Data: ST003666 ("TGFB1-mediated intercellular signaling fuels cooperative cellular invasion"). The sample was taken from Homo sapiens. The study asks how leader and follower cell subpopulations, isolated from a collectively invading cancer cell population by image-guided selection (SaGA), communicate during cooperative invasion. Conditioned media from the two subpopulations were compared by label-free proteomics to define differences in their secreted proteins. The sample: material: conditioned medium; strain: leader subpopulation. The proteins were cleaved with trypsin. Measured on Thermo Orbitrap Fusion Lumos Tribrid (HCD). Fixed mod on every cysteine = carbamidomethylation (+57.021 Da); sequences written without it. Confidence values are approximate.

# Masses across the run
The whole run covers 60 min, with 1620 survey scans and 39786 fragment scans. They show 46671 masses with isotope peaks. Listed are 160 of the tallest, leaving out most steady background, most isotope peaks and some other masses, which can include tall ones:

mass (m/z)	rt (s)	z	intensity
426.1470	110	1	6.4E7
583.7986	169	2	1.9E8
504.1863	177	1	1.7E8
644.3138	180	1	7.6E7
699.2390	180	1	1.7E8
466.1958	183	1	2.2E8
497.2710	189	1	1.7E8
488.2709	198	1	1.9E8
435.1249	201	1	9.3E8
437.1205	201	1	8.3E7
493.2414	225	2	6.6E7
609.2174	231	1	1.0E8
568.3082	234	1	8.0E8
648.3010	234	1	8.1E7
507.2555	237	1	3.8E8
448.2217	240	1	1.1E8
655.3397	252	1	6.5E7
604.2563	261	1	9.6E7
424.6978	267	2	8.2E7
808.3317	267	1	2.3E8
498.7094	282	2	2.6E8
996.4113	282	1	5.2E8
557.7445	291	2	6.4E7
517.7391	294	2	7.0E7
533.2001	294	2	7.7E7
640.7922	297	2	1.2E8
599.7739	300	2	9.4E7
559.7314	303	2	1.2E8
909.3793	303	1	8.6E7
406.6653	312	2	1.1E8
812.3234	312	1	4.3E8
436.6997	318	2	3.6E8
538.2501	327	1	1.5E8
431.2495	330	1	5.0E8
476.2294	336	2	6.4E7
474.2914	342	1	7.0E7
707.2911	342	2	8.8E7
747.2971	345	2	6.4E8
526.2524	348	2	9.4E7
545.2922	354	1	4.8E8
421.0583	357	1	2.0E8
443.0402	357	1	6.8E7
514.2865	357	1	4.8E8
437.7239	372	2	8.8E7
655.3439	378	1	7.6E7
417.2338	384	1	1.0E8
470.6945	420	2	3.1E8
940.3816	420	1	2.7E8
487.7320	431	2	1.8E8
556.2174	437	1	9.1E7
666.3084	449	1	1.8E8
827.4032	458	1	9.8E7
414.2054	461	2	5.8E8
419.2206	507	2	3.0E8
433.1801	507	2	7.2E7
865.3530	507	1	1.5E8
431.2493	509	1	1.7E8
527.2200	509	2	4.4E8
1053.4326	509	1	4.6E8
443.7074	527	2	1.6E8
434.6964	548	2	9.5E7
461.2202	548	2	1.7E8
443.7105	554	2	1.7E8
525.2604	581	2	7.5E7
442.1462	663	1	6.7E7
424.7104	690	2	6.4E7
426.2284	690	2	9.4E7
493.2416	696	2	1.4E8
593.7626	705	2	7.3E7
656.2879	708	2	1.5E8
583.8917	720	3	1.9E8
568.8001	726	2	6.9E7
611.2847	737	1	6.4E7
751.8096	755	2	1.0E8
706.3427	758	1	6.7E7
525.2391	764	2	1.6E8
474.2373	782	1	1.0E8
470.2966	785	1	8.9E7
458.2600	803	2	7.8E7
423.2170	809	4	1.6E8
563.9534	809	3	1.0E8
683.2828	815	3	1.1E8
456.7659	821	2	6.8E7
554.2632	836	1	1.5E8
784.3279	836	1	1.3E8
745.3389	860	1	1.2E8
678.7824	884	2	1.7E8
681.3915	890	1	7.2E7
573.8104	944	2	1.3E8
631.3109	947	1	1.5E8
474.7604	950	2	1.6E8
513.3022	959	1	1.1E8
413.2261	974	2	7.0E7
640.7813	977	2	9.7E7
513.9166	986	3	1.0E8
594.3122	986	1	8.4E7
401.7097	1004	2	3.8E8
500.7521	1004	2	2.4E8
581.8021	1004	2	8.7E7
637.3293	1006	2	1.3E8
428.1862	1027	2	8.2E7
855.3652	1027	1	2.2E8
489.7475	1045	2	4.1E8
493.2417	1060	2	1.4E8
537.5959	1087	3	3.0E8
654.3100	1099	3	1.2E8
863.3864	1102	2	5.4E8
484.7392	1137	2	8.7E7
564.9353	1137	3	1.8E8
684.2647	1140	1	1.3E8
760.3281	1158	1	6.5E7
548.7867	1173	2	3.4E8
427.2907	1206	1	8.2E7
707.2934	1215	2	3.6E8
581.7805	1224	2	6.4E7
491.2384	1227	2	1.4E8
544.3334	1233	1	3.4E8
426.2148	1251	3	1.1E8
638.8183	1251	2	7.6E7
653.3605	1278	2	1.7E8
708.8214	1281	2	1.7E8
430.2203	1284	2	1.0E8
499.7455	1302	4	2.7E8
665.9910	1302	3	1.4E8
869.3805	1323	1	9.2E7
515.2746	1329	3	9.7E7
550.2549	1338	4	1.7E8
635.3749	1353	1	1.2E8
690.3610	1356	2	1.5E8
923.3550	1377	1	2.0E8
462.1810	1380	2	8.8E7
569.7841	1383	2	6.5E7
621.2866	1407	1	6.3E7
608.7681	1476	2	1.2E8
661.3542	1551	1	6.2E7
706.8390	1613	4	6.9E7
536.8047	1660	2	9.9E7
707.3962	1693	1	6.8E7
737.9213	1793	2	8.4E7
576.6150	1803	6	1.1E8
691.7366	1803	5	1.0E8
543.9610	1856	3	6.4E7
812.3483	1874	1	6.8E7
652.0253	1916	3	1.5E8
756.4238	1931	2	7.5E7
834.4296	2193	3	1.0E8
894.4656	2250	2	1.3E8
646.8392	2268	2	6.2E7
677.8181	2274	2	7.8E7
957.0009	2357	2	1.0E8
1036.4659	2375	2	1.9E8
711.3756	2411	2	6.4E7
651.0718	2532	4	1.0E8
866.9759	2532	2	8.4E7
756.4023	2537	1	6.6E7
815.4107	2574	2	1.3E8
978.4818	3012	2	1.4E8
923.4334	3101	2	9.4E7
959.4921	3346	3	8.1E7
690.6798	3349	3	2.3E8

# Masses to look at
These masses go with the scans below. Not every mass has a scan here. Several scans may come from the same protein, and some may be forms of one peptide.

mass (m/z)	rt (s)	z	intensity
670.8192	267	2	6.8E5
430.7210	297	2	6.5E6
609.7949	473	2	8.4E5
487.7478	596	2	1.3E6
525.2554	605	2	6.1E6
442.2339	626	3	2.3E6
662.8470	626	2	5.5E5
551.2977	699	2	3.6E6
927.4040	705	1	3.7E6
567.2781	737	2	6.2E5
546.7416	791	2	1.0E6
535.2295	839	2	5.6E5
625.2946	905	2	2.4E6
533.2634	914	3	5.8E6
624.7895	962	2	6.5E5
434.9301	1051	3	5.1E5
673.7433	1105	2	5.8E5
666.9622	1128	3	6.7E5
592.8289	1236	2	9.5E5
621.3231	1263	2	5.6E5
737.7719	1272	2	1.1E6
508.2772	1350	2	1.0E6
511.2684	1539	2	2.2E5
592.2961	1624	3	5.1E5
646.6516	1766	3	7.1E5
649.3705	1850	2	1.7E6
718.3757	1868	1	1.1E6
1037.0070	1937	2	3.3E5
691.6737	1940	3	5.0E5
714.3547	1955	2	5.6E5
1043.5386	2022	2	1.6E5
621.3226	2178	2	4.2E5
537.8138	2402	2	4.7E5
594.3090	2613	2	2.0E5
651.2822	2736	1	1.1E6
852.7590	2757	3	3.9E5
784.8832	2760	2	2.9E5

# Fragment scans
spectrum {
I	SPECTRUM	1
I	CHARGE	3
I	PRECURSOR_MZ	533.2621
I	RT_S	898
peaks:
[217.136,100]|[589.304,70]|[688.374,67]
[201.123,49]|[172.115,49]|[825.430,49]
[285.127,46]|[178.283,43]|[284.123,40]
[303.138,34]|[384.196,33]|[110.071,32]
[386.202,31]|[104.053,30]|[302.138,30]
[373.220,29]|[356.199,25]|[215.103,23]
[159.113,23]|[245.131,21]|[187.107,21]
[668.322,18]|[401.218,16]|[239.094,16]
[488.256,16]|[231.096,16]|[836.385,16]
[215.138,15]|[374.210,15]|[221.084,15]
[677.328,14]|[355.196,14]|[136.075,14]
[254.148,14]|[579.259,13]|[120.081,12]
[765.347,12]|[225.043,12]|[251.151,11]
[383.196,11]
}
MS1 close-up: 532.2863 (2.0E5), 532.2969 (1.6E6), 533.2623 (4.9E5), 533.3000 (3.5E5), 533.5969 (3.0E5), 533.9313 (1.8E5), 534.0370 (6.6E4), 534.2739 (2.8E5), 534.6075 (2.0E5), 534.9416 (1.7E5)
Suggested sequence: MLEDGNLHVTQGAGR (good)
Fragment ions: 488.256 y5 | 589.304 y6 | 688.374 y7 | 825.430 y8 | 677.328 y13(2+) | 245.131 b2 | 668.322 y13-H2O(2+) | 217.136 a2 | 386.202 internal VTQG | 104.053 M immonium | 110.071 H immonium

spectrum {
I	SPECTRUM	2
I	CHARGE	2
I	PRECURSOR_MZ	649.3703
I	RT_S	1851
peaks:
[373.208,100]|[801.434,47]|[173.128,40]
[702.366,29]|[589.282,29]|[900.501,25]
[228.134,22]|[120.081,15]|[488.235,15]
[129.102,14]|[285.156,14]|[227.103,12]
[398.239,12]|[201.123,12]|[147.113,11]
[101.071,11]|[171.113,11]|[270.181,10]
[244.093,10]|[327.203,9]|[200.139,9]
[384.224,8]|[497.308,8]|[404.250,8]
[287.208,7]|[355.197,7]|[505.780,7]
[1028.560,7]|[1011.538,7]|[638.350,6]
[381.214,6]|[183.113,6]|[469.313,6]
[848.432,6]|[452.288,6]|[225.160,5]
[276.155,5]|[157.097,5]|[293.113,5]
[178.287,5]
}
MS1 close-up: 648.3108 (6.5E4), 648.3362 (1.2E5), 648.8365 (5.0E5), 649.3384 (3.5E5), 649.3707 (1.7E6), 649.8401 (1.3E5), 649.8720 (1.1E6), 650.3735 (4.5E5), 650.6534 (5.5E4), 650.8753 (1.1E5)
Suggested sequence: LGVQVVITDPEK (firm)
Fragment ions: 147.113 y1 | 276.155 y2 | 373.208 y3 | 488.235 y4 | 589.282 y5 | 702.366 y6 | 801.434 y7 | 900.501 y8 | 1028.560 y9 | 171.113 b2 | 270.181 b3 | 398.239 b4 | 497.308 b5 | 129.102 y1-H2O | 355.197 y3-H2O | 1011.538 y9-NH3 | 505.780 y9-H2O(2+) | 381.214 b4-NH3 | 469.313 a5 | 157.097 internal GV | 200.139 internal VQ-CO | 227.103 internal PE | 228.134 internal VQ | 285.156 internal GVQ | 327.203 internal VQV | 384.224 internal GVQV | 101.071 Q immonium

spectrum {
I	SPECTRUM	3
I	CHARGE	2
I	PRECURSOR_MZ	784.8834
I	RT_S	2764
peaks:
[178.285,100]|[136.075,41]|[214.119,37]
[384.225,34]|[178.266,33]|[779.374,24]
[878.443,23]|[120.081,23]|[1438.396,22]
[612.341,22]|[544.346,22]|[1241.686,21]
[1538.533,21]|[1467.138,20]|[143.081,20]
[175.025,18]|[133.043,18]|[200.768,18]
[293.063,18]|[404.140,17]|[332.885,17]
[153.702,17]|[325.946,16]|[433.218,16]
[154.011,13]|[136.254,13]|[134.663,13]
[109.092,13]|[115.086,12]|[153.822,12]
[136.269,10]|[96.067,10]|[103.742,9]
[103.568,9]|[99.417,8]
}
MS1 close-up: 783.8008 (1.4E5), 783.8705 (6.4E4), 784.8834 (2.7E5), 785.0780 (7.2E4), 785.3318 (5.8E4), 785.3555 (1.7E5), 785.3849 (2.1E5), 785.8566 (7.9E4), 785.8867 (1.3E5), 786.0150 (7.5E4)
Suggested sequence: AAAIGIDLGTTYSCVG (fair)
Fragment ions: 143.081 b2 | 214.119 b3 | 384.225 b5 | 612.341 b7 | 115.086 a2 | 133.043 C(cam) immonium | 136.075 Y immonium

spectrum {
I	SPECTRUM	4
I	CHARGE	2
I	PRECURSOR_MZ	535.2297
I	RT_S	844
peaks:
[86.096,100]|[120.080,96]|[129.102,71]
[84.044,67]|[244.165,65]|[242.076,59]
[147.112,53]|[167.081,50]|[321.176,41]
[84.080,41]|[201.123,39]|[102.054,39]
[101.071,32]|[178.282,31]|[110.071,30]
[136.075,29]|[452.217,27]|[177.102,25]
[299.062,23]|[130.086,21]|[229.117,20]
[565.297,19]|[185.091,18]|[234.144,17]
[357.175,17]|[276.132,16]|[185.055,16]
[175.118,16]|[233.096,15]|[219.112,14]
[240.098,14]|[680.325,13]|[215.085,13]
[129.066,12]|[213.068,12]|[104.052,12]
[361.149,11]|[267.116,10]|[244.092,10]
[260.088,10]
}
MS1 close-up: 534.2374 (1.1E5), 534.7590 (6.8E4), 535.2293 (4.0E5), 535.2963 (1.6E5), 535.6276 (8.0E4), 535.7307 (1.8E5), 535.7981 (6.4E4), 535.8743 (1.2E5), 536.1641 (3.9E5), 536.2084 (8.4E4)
Suggested sequence: EMEDLMSSK (firm)
Fragment ions: 147.112 y1 | 234.144 y2 | 321.176 y3 | 452.217 y4 | 565.297 y5 | 680.325 y6 | 129.102 y1-H2O | 130.086 y1-NH3 | 102.054 a1 | 233.096 a2 | 84.044 E-H2O immonium | 84.080 K-NH3 immonium | 86.096 L/I immonium | 104.052 M immonium

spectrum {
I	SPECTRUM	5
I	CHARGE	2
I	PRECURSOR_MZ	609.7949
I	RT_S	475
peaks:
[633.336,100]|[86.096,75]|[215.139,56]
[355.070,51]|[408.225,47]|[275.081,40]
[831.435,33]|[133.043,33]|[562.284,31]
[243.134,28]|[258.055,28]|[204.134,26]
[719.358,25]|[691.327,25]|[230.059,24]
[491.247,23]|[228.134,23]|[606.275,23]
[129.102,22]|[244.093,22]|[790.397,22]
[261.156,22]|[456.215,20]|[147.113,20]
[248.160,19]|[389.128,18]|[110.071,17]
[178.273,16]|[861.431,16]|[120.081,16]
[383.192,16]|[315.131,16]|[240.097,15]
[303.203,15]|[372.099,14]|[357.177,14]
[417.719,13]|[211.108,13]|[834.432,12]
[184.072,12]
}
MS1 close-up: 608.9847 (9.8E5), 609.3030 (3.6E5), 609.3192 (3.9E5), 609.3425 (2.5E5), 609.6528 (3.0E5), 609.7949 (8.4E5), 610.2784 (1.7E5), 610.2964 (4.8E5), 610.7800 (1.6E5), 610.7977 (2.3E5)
Suggested sequence: LEEQLDNETK (firm)
Fragment ions: 147.113 y1 | 248.160 y2 | 491.247 y4 | 606.275 y5 | 719.358 y6 | 243.134 b2 | 129.102 y1-H2O | 215.139 a2 | 357.177 internal QLD | 86.096 L/I immonium

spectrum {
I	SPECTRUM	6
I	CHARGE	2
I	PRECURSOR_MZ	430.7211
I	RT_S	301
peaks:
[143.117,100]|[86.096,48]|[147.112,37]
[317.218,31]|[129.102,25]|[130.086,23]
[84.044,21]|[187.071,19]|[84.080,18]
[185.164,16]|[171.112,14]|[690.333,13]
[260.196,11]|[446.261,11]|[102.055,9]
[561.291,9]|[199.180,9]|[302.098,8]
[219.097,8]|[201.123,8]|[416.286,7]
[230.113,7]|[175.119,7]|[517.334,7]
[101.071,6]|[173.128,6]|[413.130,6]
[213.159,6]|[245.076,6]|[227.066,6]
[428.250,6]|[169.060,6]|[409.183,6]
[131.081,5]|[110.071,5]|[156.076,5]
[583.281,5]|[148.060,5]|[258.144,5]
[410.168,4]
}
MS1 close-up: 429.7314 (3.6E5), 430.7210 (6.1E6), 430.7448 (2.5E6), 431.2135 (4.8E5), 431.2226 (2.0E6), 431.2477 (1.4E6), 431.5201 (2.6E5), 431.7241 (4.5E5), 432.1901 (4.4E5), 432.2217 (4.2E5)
Suggested sequence: AVEDEGLK (firm)
Fragment ions: 147.112 y1 | 260.196 y2 | 317.218 y3 | 446.261 y4 | 561.291 y5 | 690.333 y6 | 171.112 b2 | 129.102 y1-H2O | 130.086 y1-NH3 | 428.250 y4-H2O | 143.117 a2 | 169.060 internal EG-H2O | 187.071 internal EG | 227.066 internal ED-H2O | 245.076 internal ED | 302.098 internal DEG | 84.044 E-H2O immonium | 84.080 K-NH3 immonium | 86.096 L/I immonium | 102.055 E immonium

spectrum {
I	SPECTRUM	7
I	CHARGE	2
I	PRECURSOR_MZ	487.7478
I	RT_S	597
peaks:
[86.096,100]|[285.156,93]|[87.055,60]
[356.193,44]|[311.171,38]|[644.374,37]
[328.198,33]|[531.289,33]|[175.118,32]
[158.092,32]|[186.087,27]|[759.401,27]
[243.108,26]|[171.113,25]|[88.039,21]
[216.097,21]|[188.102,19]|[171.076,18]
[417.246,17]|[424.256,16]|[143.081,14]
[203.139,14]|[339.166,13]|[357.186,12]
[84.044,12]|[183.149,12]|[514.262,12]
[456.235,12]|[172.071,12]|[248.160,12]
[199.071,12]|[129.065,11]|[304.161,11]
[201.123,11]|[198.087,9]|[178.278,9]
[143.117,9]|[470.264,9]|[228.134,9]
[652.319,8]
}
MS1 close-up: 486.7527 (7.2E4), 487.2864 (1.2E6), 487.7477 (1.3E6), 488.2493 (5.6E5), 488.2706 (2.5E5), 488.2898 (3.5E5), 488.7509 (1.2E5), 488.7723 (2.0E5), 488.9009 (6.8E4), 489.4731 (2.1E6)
Suggested sequence: NTDLNLER (firm)
Fragment ions: 175.118 y1 | 304.161 y2 | 417.246 y3 | 531.289 y4 | 644.374 y5 | 759.401 y6 | 216.097 b2 | 158.092 y1-NH3 | 514.262 y4-NH3 | 198.087 b2-H2O | 199.071 b2-NH3 | 87.055 a1 | 188.102 a2 | 228.134 internal LN | 470.264 internal LNLE | 84.044 E-H2O immonium | 86.096 L/I immonium | 88.039 D immonium

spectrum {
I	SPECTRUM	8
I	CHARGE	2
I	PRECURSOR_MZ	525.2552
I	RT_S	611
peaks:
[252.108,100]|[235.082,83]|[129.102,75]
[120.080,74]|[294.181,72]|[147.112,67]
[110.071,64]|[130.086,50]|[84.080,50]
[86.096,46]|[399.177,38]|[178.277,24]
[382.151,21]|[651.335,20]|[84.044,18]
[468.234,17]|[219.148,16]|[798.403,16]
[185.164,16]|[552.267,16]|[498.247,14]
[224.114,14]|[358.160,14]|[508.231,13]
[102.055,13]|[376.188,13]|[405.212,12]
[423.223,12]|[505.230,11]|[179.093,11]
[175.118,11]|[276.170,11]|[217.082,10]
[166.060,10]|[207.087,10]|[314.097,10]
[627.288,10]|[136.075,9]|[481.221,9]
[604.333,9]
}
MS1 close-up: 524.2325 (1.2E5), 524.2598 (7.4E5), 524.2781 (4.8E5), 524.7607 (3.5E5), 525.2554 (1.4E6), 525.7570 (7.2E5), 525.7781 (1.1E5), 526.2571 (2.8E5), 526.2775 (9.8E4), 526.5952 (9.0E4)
Suggested sequence: NHFVEEFK (firm)
Fragment ions: 147.112 y1 | 294.181 y2 | 423.223 y3 | 552.267 y4 | 651.335 y5 | 798.403 y6 | 468.234 y7(2+) | 252.108 b2 | 399.177 b3 | 498.247 b4 | 627.288 b5 | 129.102 y1-H2O | 130.086 y1-NH3 | 276.170 y2-H2O | 405.212 y3-H2O | 235.082 b2-NH3 | 382.151 b3-NH3 | 481.221 b4-NH3 | 224.114 a2 | 358.160 internal VEE | 376.188 internal FVE | 505.230 internal FVEE | 84.044 E-H2O immonium | 84.080 K-NH3 immonium | 102.055 E immonium | 110.071 H immonium | 120.080 F immonium

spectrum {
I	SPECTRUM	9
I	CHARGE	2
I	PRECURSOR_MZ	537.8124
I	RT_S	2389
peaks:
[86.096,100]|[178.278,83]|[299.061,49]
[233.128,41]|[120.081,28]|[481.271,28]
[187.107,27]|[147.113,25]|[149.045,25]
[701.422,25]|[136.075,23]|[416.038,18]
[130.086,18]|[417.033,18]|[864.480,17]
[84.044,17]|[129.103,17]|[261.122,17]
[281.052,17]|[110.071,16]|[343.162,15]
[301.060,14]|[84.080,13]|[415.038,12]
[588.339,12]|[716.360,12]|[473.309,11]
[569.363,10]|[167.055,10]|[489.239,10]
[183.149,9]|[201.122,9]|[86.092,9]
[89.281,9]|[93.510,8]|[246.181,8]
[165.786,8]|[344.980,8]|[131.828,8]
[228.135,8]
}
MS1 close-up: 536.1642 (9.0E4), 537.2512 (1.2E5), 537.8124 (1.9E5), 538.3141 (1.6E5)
Suggested sequence: IPYLDNLVK (firm)
Fragment ions: 147.113 y1 | 246.181 y2 | 473.309 y4 | 588.339 y5 | 701.422 y6 | 864.480 y7 | 481.271 y8(2+) | 716.360 b6 | 129.103 y1-H2O | 130.086 y1-NH3 | 183.149 a2 | 343.162 internal LDN | 84.080 K-NH3 immonium | 86.096 L/I immonium | 136.075 Y immonium

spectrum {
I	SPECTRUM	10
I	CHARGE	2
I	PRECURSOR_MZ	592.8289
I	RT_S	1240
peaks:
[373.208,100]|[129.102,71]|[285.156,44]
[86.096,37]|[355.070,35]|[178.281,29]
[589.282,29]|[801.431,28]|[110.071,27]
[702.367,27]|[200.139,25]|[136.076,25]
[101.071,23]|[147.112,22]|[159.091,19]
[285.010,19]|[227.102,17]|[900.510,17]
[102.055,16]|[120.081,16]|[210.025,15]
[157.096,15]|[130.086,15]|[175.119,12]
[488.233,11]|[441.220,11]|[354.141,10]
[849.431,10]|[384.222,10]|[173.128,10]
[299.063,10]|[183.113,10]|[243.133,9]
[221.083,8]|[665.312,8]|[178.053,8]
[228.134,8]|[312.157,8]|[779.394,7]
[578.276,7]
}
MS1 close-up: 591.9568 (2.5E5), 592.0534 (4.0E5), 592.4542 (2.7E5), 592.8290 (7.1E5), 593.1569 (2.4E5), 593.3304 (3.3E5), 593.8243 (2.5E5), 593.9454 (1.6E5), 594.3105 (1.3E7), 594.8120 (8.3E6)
Against scan 2, this peptide measures about 113.08 Da lighter. Shared peaks include scan 2's y1, y3, y4, y5, y6, y7 and y8. Moved by the same mass: that scan's b3 to 157.096 (b2 here), b4 to 285.156 (b3 here), b5 to 384.222 (b4 here).
Suggested sequence: GVQVVITDPEK (firm)
Fragment ions: 147.112 y1 | 373.208 y3 | 488.233 y4 | 589.282 y5 | 702.367 y6 | 801.431 y7 | 900.510 y8 | 157.096 b2 | 285.156 b3 | 384.222 b4 | 130.086 y1-NH3 | 129.102 a2 | 200.139 internal VQ-CO | 227.102 internal PE | 228.134 internal VQ | 86.096 L/I immonium | 101.071 Q immonium | 102.055 E immonium

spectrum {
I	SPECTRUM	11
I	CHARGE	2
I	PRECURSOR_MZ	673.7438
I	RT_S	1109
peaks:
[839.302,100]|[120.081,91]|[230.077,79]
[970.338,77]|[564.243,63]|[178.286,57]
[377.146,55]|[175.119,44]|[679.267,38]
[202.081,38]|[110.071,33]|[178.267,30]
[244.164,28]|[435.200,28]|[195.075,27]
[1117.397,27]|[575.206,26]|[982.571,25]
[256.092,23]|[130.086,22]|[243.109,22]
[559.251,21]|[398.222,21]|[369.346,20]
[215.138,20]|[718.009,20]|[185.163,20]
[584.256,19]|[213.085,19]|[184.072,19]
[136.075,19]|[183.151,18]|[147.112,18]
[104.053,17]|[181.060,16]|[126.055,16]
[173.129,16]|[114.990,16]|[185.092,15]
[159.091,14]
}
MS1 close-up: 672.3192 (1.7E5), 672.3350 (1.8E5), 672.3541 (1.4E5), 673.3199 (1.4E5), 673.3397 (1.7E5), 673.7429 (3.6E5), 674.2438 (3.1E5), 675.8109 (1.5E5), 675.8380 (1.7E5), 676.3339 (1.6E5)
Suggested sequence: NDFMCDEMER (firm)
Fragment ions: 175.119 y1 | 435.200 y3 | 564.243 y4 | 679.267 y5 | 839.302 y6 | 970.338 y7 | 1117.397 y8 | 230.077 b2 | 377.146 b3 | 202.081 a2 | 104.053 M immonium | 120.081 F immonium

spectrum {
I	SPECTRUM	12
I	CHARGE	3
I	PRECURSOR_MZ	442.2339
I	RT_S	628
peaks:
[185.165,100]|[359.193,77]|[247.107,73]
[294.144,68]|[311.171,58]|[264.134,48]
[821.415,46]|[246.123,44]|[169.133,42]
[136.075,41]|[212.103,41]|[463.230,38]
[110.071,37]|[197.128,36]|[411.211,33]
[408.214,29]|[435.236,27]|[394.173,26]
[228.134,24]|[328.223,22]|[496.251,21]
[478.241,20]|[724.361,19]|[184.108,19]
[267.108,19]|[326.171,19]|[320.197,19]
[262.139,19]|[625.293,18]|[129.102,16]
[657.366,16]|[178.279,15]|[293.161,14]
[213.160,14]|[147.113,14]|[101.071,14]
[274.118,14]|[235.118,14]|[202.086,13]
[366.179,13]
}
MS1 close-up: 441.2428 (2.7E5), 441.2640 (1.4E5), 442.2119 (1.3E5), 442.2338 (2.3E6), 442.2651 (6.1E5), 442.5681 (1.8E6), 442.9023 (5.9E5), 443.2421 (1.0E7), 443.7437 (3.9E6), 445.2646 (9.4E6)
Suggested sequence: LVQYPVEHPDK (firm)
Fragment ions: 147.113 y1 | 262.139 y2 | 359.193 y3 | 496.251 y4 | 625.293 y5 | 724.361 y6 | 821.415 y7 | 411.211 y7(2+) | 213.160 b2 | 129.102 y1-H2O | 478.241 y4-H2O | 185.165 a2 | 326.171 internal PVE | 366.179 internal VEH | 463.230 internal PVEH | 101.071 Q immonium | 110.071 H immonium | 136.075 Y immonium

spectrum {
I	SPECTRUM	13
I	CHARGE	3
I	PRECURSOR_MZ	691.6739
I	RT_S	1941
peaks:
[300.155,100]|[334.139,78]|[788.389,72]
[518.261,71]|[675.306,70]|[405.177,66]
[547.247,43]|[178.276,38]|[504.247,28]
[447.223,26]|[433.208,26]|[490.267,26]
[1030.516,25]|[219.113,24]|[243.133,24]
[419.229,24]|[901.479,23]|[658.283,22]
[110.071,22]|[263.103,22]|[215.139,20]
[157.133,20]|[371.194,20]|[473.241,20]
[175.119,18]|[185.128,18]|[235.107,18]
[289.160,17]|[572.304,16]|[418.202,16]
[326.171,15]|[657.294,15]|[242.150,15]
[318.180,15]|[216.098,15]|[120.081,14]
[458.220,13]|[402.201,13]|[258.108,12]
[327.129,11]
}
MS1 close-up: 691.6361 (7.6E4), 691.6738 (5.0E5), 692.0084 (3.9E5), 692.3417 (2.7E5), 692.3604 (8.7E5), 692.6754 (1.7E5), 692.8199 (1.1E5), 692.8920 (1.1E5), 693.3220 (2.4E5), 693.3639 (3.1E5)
Suggested sequence: LESQLQDTQELLQEENR (firm)
Fragment ions: 175.119 y1 | 289.160 y2 | 418.202 y3 | 547.247 y4 | 675.306 y5 | 788.389 y6 | 901.479 y7 | 1030.516 y8 | 243.133 b2 | 458.220 b4 | 657.294 y5-H2O | 658.283 y5-NH3 | 215.139 a2 | 371.194 internal QEL

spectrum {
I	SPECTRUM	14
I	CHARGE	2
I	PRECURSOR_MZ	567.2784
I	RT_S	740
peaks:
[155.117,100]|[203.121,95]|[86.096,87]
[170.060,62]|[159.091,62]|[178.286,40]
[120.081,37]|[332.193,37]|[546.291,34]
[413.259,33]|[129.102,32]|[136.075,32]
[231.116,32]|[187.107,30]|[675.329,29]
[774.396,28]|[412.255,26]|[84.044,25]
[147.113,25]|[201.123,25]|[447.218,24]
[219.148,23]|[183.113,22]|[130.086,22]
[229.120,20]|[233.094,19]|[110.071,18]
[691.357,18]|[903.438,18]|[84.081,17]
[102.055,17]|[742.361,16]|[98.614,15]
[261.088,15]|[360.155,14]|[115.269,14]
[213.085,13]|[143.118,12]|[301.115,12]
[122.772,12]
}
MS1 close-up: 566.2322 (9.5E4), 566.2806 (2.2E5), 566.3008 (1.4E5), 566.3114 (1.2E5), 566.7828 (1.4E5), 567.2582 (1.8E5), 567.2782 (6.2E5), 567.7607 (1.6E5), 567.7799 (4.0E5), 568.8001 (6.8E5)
Suggested sequence: VMEVEVDGQK (firm)
Fragment ions: 147.113 y1 | 332.193 y3 | 447.218 y4 | 546.291 y5 | 675.329 y6 | 774.396 y7 | 903.438 y8 | 231.116 b2 | 360.155 b3 | 129.102 y1-H2O | 130.086 y1-NH3 | 203.121 a2 | 301.115 internal DGQ | 84.044 E-H2O immonium | 84.081 K-NH3 immonium | 102.055 E immonium

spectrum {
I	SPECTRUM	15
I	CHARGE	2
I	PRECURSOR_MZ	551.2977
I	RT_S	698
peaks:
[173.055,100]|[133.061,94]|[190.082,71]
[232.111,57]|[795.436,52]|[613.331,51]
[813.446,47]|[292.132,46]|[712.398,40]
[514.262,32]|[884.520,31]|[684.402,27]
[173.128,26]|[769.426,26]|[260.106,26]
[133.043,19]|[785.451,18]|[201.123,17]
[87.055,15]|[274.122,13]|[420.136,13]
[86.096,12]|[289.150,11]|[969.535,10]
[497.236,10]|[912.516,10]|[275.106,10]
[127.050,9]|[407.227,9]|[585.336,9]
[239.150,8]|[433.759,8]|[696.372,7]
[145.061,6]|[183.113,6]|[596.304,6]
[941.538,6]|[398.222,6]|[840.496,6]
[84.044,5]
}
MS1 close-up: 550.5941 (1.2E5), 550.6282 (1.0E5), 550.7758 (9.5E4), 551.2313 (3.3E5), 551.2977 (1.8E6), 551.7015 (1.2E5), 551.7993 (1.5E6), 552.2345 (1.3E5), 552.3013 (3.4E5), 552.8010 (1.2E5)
Suggested sequence: TPKGTQGVVTN (tentative)
Fragment ions: 133.061 y1 | 613.331 b6 | 769.426 b8 | 969.535 b10 | 596.304 b6-NH3 | 585.336 a6 | 941.538 a10 | 84.044 Q-NH3 immonium | 87.055 N immonium

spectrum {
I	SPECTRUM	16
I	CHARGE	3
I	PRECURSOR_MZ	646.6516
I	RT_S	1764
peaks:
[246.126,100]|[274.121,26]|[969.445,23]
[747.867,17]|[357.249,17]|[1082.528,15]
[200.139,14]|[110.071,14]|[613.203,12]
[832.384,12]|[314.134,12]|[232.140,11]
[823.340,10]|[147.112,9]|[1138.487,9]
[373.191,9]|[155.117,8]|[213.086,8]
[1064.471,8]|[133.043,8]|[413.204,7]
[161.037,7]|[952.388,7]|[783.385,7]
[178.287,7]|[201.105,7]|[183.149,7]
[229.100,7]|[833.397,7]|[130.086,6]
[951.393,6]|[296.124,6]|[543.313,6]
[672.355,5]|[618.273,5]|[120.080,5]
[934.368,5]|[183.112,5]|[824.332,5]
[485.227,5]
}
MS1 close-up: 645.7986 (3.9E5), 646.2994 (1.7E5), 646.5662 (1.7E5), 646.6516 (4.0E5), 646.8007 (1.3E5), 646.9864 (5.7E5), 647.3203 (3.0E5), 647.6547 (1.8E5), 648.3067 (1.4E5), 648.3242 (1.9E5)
Suggested sequence: CIVAPDTVIHCEGEPIK (firm)
Fragment ions: 147.112 y1 | 357.249 y3 | 543.313 y5 | 672.355 y6 | 832.384 y7 | 969.445 y8 | 485.227 y8(2+) | 1082.528 y9 | 747.867 y13(2+) | 783.385 y14(2+) | 274.121 b2 | 373.191 b3 | 130.086 y1-NH3 | 133.043 a1 | 246.126 a2 | 213.086 internal PD | 296.124 internal PDT-H2O | 314.134 internal PDT | 413.204 internal PDTV | 110.071 H immonium

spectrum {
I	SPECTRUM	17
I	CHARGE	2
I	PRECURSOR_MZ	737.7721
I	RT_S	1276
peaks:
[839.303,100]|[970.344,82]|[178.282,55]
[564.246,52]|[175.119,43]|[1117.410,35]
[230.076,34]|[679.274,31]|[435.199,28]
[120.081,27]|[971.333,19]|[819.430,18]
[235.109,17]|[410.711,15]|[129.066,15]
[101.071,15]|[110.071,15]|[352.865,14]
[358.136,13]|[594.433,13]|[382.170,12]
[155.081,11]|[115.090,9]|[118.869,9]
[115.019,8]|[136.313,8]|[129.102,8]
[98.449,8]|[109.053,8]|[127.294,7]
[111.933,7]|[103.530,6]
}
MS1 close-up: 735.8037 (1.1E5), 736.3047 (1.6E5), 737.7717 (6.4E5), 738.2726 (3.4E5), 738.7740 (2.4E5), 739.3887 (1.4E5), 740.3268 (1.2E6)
Against scan 11, the neutral mass is about 128.06 Da heavier. Shared peaks include that scan's y1, y3, y4, y5, y6, y7 and y8. Moved by the same mass: that scan's b2 to 358.136 (b4 here).
Suggested sequence: GANDFMCDEMER (firm)
Fragment ions: 175.119 y1 | 435.199 y3 | 564.246 y4 | 679.274 y5 | 839.303 y6 | 970.344 y7 | 1117.410 y8 | 129.066 b2 | 358.136 b4 | 101.071 a2 | 230.076 internal ND | 120.081 F immonium

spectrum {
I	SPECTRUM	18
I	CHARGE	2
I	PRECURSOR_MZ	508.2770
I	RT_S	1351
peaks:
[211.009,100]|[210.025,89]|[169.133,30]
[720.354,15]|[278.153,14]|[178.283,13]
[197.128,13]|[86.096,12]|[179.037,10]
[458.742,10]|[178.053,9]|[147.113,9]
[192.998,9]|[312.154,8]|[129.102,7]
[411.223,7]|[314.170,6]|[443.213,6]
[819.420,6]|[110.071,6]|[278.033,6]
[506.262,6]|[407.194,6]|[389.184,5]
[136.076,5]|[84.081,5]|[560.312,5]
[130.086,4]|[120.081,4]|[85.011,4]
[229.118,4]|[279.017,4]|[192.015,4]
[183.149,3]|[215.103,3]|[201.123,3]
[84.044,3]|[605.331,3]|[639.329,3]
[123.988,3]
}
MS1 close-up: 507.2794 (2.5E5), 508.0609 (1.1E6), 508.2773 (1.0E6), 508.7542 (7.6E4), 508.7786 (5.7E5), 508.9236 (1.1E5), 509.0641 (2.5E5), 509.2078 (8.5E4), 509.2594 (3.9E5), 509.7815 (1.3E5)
Suggested sequence: VPVDVVEMK (firm)
Fragment ions: 147.113 y1 | 278.153 y2 | 407.194 y3 | 506.262 y4 | 605.331 y5 | 720.354 y6 | 819.420 y7 | 458.742 y8(2+) | 197.128 b2 | 411.223 b4 | 129.102 y1-H2O | 130.086 y1-NH3 | 389.184 y3-H2O | 169.133 a2 | 312.154 internal PVD | 314.170 internal VDV | 443.213 internal DVVE | 639.329 internal PVDVVE | 84.044 E-H2O immonium | 84.081 K-NH3 immonium

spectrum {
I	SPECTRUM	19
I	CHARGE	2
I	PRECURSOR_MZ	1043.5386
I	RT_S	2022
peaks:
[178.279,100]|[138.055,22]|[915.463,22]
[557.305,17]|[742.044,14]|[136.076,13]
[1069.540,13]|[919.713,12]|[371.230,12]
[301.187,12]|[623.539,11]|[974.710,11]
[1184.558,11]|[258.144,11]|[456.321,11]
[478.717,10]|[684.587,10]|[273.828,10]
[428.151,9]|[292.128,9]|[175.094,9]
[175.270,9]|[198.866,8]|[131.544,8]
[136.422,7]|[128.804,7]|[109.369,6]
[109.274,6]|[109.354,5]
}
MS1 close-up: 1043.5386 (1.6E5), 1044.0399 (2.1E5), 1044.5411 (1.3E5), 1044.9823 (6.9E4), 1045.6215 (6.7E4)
Suggested sequence: IISGLYQGAGGPGPGGFGAQGPK (tentative)
Fragment ions: 301.187 y3 | 557.305 y6 | 915.463 y10 | 1069.540 y12 | 371.230 b4 | 258.144 internal ISG | 136.076 Y immonium

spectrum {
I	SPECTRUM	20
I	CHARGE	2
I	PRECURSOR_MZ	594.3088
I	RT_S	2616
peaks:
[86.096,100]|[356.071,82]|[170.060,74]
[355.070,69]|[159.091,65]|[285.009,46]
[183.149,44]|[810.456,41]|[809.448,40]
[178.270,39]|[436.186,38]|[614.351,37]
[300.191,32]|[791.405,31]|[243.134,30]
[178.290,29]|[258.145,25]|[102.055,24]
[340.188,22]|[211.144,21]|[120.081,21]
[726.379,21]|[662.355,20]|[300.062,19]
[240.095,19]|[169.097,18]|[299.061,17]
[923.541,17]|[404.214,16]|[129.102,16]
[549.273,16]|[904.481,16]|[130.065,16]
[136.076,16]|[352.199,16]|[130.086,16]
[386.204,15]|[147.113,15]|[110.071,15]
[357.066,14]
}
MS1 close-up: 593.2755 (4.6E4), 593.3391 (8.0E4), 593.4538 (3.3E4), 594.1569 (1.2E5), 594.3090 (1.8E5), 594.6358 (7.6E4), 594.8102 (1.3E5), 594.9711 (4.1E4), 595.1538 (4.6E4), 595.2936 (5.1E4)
Suggested sequence: WPLELLCEK (good); or WPLELICEK (speculative)
The sequence fits with Ile and with Leu.
Fragment ions under the best match: 147.113 y1 | 436.186 y3 | 549.273 y4 | 662.355 y5 | 791.405 y6 | 904.481 y7 | 129.102 y1-H2O | 130.086 y1-NH3 | 258.145 y2-H2O | 340.188 internal PLE | 86.096 L/I immonium | 102.055 E immonium | 159.091 W immonium

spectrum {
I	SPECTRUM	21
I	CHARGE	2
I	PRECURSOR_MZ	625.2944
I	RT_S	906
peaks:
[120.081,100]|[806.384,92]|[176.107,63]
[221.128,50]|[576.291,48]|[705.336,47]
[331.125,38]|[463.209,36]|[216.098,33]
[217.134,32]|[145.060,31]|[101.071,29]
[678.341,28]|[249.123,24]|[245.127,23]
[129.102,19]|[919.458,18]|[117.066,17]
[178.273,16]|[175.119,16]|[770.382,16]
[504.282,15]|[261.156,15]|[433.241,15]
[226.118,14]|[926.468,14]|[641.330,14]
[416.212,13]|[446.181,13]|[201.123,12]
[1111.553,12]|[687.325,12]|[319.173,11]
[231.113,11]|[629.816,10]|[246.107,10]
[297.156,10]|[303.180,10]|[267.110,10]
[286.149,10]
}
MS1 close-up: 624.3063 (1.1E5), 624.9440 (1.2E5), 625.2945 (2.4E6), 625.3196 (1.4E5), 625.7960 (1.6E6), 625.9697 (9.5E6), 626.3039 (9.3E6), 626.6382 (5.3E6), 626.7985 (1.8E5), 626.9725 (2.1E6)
Suggested sequence: SGADLTEICQR (firm)
Fragment ions: 175.119 y1 | 303.180 y2 | 463.209 y3 | 576.291 y4 | 705.336 y5 | 806.384 y6 | 919.458 y7 | 145.060 b2 | 216.098 b3 | 331.125 b4 | 286.149 y2-NH3 | 446.181 y3-NH3 | 687.325 y5-H2O | 117.066 a2 | 101.071 Q immonium

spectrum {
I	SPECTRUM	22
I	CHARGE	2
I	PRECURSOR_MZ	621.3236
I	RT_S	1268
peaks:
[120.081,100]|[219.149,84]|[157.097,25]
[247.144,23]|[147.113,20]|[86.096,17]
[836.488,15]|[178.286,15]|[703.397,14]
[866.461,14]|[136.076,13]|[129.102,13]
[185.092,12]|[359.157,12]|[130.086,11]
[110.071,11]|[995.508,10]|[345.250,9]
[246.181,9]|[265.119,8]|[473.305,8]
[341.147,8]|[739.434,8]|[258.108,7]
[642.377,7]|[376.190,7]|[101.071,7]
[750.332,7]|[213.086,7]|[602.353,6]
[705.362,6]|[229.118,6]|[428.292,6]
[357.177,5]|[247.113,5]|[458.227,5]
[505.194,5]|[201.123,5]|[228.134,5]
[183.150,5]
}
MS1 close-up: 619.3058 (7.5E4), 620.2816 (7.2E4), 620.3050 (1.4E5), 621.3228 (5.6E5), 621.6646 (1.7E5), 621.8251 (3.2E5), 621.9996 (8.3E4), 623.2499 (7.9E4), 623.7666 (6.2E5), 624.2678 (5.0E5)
Suggested sequence: FVEYTEQVVK (firm)
Fragment ions: 147.113 y1 | 246.181 y2 | 345.250 y3 | 473.305 y4 | 602.353 y5 | 703.397 y6 | 866.461 y7 | 995.508 y8 | 247.144 b2 | 376.190 b3 | 129.102 y1-H2O | 130.086 y1-NH3 | 219.149 a2 | 201.123 internal VE-CO | 228.134 internal QV | 229.118 internal VE | 258.108 internal EQ | 265.119 internal YT | 341.147 internal TEQ-H2O | 357.177 internal EQV | 359.157 internal TEQ | 458.227 internal TEQV | 101.071 Q immonium | 120.081 F immonium | 136.076 Y immonium

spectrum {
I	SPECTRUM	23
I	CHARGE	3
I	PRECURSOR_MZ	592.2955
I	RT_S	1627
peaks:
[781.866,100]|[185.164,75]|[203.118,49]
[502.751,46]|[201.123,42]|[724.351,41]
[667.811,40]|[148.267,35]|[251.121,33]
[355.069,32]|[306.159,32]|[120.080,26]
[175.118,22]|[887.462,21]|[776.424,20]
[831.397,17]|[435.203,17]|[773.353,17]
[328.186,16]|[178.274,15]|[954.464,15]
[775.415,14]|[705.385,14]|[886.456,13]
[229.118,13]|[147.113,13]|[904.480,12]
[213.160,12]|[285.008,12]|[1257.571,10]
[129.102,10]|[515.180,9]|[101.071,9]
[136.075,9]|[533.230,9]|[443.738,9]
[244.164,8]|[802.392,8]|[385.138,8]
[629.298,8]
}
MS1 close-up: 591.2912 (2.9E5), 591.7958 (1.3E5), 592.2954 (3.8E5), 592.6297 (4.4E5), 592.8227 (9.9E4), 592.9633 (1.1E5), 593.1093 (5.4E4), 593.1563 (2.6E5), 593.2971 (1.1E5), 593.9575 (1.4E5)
Suggested sequence: LVDISQDNALRDEMR (firm)
Fragment ions: 175.118 y1 | 306.159 y2 | 435.203 y3 | 502.751 y8(2+) | 667.811 y11(2+) | 724.351 y12(2+) | 781.866 y13(2+) | 831.397 y14(2+) | 213.160 b2 | 328.186 b3 | 802.392 y6-NH3 | 773.353 y13-NH3(2+) | 185.164 a2 | 201.123 internal IS | 229.118 internal DI | 101.071 Q immonium

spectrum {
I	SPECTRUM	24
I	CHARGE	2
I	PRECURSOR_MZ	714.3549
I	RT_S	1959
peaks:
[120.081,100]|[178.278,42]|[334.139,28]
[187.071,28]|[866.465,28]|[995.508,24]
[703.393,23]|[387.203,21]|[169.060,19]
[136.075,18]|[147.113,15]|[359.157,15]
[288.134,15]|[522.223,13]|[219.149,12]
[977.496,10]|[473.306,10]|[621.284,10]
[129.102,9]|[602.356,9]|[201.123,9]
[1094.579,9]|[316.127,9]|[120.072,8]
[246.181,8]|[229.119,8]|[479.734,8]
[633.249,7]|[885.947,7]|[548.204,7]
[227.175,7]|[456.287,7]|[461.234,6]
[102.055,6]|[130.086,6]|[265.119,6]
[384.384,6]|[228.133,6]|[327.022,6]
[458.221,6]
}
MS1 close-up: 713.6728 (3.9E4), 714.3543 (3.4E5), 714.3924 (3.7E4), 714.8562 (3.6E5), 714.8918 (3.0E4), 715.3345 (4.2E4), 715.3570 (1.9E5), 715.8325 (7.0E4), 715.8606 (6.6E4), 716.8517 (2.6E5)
Compared with scan 22, this peptide measures about 186.06 Da heavier. The peaks in common include scan 22's y1, y2, y4, y5, y6, y7 and y8.
Suggested sequence: EGFVEYTEQVVK (firm)
Fragment ions: 147.113 y1 | 246.181 y2 | 473.306 y4 | 602.356 y5 | 703.393 y6 | 866.465 y7 | 995.508 y8 | 1094.579 y9 | 187.071 b2 | 334.139 b3 | 129.102 y1-H2O | 130.086 y1-NH3 | 456.287 y4-NH3 | 977.496 y8-H2O | 169.060 b2-H2O | 316.127 b3-H2O | 102.055 a1 | 201.123 internal VE-CO | 228.133 internal QV | 229.119 internal VE | 265.119 internal YT | 359.157 internal TEQ | 458.221 internal TEQV | 522.223 internal YTEQ | 120.081 F immonium | 136.075 Y immonium

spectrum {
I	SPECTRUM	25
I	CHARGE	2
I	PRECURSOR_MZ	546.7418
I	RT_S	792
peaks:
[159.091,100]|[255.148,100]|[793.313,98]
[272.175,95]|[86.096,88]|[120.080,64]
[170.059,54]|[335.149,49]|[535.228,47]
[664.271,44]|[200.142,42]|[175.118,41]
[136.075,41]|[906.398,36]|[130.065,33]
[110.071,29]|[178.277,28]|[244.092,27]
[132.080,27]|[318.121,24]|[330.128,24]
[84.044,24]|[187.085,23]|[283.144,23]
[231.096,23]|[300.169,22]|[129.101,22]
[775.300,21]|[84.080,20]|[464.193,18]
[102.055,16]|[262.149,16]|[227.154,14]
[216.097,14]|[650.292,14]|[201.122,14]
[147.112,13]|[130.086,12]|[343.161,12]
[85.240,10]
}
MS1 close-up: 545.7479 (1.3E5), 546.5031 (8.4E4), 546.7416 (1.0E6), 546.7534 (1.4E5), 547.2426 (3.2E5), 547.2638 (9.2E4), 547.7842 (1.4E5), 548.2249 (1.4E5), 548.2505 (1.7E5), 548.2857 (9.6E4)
Suggested sequence: WLEEAECR (firm)
Fragment ions: 175.118 y1 | 335.149 y2 | 464.193 y3 | 535.228 y4 | 664.271 y5 | 793.313 y6 | 906.398 y7 | 300.169 b2 | 318.121 y2-NH3 | 775.300 y6-H2O | 272.175 a2 | 330.128 internal EEA | 84.044 E-H2O immonium | 86.096 L/I immonium | 102.055 E immonium | 159.091 W immonium

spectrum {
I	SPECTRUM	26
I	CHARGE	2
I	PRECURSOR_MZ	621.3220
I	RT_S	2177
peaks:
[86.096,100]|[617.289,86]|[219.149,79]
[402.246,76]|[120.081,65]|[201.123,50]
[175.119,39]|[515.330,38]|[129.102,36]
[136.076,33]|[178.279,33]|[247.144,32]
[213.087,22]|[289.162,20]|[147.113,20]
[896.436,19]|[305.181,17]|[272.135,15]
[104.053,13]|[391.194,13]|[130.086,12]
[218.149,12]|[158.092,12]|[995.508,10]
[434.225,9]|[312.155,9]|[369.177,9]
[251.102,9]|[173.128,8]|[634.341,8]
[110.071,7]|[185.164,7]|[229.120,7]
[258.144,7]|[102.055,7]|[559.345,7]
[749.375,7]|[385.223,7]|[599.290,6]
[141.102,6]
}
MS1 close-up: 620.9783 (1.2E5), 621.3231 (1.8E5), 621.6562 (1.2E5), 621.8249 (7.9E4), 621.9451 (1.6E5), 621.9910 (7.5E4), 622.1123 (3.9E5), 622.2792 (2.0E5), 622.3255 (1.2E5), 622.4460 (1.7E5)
Suggested sequence: FVVFDSIESAK (firm)
Fragment ions: 147.113 y1 | 218.149 y2 | 305.181 y3 | 434.225 y4 | 634.341 y6 | 749.375 y7 | 896.436 y8 | 995.508 y9 | 247.144 b2 | 129.102 y1-H2O | 130.086 y1-NH3 | 201.123 y2-NH3 | 219.149 a2 | 86.096 L/I immonium | 102.055 E immonium | 120.081 F immonium

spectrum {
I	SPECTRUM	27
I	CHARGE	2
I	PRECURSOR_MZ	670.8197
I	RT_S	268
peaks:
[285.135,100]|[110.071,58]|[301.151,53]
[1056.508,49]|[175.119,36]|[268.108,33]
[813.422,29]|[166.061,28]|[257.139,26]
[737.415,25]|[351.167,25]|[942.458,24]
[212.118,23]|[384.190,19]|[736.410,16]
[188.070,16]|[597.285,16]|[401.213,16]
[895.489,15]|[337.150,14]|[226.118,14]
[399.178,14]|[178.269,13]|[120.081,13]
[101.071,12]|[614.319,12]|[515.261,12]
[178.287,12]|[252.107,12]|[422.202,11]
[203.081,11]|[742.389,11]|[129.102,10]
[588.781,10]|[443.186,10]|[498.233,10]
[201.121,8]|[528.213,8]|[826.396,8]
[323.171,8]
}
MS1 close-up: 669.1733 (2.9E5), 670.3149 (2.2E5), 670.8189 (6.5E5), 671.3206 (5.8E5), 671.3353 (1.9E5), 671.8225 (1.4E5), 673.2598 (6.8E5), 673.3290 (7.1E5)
Suggested sequence: FHNEAQVNPER (firm)
Fragment ions: 175.119 y1 | 401.213 y3 | 515.261 y4 | 614.319 y5 | 742.389 y6 | 813.422 y7 | 942.458 y8 | 1056.508 y9 | 597.285 y10(2+) | 285.135 b2 | 399.178 b3 | 528.213 b4 | 826.396 b7 | 384.190 y3-NH3 | 498.233 y4-NH3 | 588.781 y10-NH3(2+) | 257.139 a2 | 252.107 internal HN | 443.186 internal NEAQ | 101.071 Q immonium | 110.071 H immonium | 120.081 F immonium

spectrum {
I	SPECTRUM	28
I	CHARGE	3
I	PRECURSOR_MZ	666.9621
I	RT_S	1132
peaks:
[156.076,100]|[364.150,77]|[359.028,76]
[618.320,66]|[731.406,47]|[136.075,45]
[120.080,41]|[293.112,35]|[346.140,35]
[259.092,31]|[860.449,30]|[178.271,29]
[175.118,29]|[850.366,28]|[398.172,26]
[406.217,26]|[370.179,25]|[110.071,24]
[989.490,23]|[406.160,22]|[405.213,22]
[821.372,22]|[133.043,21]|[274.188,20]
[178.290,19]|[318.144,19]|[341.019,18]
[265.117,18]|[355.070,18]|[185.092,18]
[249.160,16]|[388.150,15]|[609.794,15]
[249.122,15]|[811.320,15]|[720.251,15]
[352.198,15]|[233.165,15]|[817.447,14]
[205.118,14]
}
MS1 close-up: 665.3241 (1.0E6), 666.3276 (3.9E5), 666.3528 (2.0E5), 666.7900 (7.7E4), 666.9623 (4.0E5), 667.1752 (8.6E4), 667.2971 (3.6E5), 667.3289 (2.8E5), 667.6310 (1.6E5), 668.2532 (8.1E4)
Suggested sequence: NPCHNGGLCEEISQEVR (good)
Fragment ions: 175.118 y1 | 274.188 y2 | 618.320 y5 | 731.406 y6 | 860.449 y7 | 989.490 y8 | 850.366 b8 | 720.251 b7-NH3 | 110.071 H immonium | 133.043 C(cam) immonium

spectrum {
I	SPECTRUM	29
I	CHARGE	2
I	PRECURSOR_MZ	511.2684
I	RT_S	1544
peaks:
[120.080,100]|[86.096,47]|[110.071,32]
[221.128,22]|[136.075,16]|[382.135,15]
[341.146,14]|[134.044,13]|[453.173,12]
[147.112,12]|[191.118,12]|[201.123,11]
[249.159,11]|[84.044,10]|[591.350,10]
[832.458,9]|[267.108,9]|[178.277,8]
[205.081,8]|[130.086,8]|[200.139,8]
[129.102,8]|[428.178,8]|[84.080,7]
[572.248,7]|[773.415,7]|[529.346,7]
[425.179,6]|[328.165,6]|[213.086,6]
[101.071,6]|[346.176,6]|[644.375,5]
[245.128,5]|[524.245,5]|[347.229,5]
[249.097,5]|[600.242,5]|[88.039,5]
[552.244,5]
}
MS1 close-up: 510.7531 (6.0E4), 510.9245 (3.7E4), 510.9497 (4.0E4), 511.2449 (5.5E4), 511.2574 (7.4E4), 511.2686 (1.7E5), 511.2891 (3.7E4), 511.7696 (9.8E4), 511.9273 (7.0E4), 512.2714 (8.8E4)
Suggested sequence: TFEDLIQR (fair)
Fragment ions: 529.346 y4 | 644.375 y5 | 773.415 y6 | 221.128 a2 | 84.044 E-H2O immonium | 86.096 L/I immonium | 88.039 D immonium | 101.071 Q immonium | 120.080 F immonium

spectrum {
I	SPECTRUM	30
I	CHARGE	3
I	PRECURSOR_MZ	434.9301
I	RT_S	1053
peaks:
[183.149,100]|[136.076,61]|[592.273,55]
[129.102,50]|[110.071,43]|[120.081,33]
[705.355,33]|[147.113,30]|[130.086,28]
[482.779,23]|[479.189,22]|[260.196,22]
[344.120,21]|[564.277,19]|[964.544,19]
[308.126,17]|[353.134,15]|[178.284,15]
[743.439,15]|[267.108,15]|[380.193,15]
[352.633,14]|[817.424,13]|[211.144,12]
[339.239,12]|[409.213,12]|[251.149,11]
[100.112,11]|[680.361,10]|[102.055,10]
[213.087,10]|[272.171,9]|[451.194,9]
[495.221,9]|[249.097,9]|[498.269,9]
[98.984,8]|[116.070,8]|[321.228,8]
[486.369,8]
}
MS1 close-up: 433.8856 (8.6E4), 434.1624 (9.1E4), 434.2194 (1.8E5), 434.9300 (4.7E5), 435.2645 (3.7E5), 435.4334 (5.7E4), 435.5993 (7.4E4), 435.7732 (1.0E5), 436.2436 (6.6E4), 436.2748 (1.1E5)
Suggested sequence: KPIPDEHLILK (firm)
Fragment ions: 147.113 y1 | 260.196 y2 | 486.369 y4 | 964.544 y8 | 482.779 y8(2+) | 339.239 b3 | 680.361 b6 | 817.424 b7 | 409.213 b7(2+) | 129.102 y1-H2O | 130.086 y1-NH3 | 321.228 b3-H2O | 380.193 internal EHL | 479.189 internal PDEH | 495.221 internal DEHL | 592.273 internal PDEHL | 705.355 internal PDEHLI | 102.055 E immonium | 110.071 H immonium

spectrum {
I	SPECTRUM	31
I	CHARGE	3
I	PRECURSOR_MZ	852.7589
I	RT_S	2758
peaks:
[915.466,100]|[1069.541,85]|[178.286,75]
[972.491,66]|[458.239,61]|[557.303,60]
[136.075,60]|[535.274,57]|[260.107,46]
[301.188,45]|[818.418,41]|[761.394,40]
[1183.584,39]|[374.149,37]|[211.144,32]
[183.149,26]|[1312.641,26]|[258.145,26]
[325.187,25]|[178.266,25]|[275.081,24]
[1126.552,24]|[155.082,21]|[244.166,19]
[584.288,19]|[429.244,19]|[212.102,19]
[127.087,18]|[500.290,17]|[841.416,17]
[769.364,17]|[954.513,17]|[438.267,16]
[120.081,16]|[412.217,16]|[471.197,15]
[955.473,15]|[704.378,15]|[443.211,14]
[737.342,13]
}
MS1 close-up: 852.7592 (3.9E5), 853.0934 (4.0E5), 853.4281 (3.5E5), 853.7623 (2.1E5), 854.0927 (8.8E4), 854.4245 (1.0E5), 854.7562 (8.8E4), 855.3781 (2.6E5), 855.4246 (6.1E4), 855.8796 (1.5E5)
Suggested sequence: VCNPIISGLYQGAGGPGPGGFGAQGPK (firm)
Fragment ions: 244.166 y2 | 301.188 y3 | 429.244 y4 | 557.303 y6 | 704.378 y7 | 761.394 y8 | 818.418 y9 | 915.466 y10 | 458.239 y10(2+) | 972.491 y11 | 1069.541 y12 | 535.274 y12(2+) | 1126.552 y13 | 1183.584 y14 | 260.107 b2 | 374.149 b3 | 471.197 b4 | 584.288 b5 | 841.416 b8 | 954.513 b9 | 412.217 y4-NH3 | 955.473 y11-NH3 | 127.087 internal GP-CO | 155.082 internal GP | 183.149 internal PI-CO | 211.144 internal PI | 212.102 internal NP | 258.145 internal ISG | 275.081 internal CN | 325.187 internal NPI | 120.081 F immonium | 136.075 Y immonium

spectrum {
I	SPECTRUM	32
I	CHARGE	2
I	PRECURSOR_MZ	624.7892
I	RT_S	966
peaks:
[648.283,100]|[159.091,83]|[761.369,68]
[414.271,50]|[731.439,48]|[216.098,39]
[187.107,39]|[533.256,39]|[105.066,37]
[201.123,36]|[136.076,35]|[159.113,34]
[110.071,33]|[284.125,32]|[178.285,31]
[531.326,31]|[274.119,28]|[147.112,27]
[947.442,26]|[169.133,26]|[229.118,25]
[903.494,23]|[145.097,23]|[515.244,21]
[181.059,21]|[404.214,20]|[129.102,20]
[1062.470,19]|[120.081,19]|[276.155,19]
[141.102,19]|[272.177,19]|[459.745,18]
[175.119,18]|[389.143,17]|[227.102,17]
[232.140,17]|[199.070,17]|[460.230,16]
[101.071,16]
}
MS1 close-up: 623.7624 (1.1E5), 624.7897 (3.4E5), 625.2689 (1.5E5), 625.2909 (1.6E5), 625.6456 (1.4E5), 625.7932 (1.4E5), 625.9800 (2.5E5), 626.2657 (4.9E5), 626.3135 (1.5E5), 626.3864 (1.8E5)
Suggested sequence: VSDWIDEQEK (firm)
Fragment ions: 147.112 y1 | 276.155 y2 | 404.214 y3 | 533.256 y4 | 648.283 y5 | 761.369 y6 | 947.442 y7 | 1062.470 y8 | 187.107 b2 | 129.102 y1-H2O | 515.244 y4-H2O | 284.125 b3-H2O | 159.113 a2 | 201.123 internal ID-CO | 229.118 internal ID | 389.143 internal SDW | 101.071 Q immonium | 159.091 W immonium

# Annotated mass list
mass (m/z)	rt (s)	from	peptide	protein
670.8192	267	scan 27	FHNEAQVNPER	TCP1
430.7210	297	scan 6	AVEDEGLK	HSPA1A
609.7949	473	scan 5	LEEQLDNETK	MYH9
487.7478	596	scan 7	NTDLNLER	MYH9
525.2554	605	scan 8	NHFVEEFK	HSPA1A
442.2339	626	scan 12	LVQYPVEHPDK	VCP
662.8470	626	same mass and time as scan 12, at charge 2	LVQYPVEHPDK	VCP
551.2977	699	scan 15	TPKGTQGVVTN (only a guess)	EIF3B, if the peptide is right
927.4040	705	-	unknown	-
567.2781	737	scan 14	VMEVEVDGQK	ILF3 (or a close relative)
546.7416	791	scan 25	WLEEAECR	EIF3B
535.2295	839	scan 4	EMEDLMSSK	MYH9
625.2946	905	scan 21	SGADLTEICQR	VCP
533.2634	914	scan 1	MLEDGNLHVTQGAGR	DPYSL3 (or a close relative)
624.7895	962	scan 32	VSDWIDEQEK	ILF3
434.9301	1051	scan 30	KPIPDEHLILK	SEC31A
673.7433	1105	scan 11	NDFMCDEMER	TCP1
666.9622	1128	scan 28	NPCHNGGLCEEISQEVR	MFGE8
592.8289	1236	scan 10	GVQVVITDPEK	TCP1
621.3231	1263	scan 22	FVEYTEQVVK	IPO5 (or a close relative)
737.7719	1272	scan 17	GANDFMCDEMER	TCP1
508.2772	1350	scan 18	VPVDVVEMK	EIF3B
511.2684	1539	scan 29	TFEDLIQR (uncertain)	SEC31A, if the peptide is right
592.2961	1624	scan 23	LVDISQDNALRDEMR	SH3BGRL3
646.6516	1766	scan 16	CIVAPDTVIHCEGEPIK	VCP
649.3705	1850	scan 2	LGVQVVITDPEK	TCP1
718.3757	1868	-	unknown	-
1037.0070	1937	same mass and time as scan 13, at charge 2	LESQLQDTQELLQEENR	MYH9
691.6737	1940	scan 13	LESQLQDTQELLQEENR	MYH9
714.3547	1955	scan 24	EGFVEYTEQVVK	IPO5 (or a close relative)
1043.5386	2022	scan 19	IISGLYQGAGGPGPGGFGAQGPK (uncertain)	HSPA1A, if the peptide is right
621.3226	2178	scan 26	FVVFDSIESAK	SSB
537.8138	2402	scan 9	IPYLDNLVK	IPO5
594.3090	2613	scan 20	WPLELLCEK	ILF3 (or a close relative)
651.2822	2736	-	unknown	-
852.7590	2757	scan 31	VCNPIISGLYQGAGGPGPGGFGAQGPK	HSPA1A
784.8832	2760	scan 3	AAAIGIDLGTTYSCVG (uncertain)	HSPA1A, if the peptide is right

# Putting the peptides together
- Scans 2, 10, 11, 17 and 27: 5 peptides of T-complex protein 1 subunit alpha (TCP1, P17987). These scans cover residues 248-259, 379-390 and 470-480 of its 556 residues.
- Scans 4, 5, 7 and 13: 4 peptides of Myosin-9 (MYH9, P35579). These scans cover residues 1306-1322, 1505-1513, 1763-1770 and 1819-1828 of its 1960 residues.
- Scans 6, 8 and 31: 3 peptides of Heat shock 70 kDa protein 1A (HSPA1A, P0DMV8). These scans cover residues 239-246, 552-559 and 602-628 of its 641 residues. Scans 3 and 19 may belong here too.
- Scans 9, 22 and 24: 3 peptides of Importin-5 (IPO5, O00410). These scans cover residues 479-487 and 694-705 of its 1097 residues. 2 of the peptides could also come from a close relative.
- Scans 12, 16 and 21: 3 peptides of Transitional endoplasmic reticulum ATPase (VCP, P55072). These scans cover residues 174-190, 492-502 and 683-693 of its 806 residues.
- Scans 14, 20 and 32: 3 peptides of Interleukin enhancer-binding factor 3 (ILF3, Q12906). These scans cover residues 45-54, 249-257 and 556-565 of its 894 residues. 2 of the peptides could also come from a close relative.
- Scans 18 and 25: 2 peptides of Eukaryotic translation initiation factor 3 subunit B (EIF3B, P55884). These scans cover residues 296-303 and 554-562 of its 814 residues. Scan 15 may belong here too.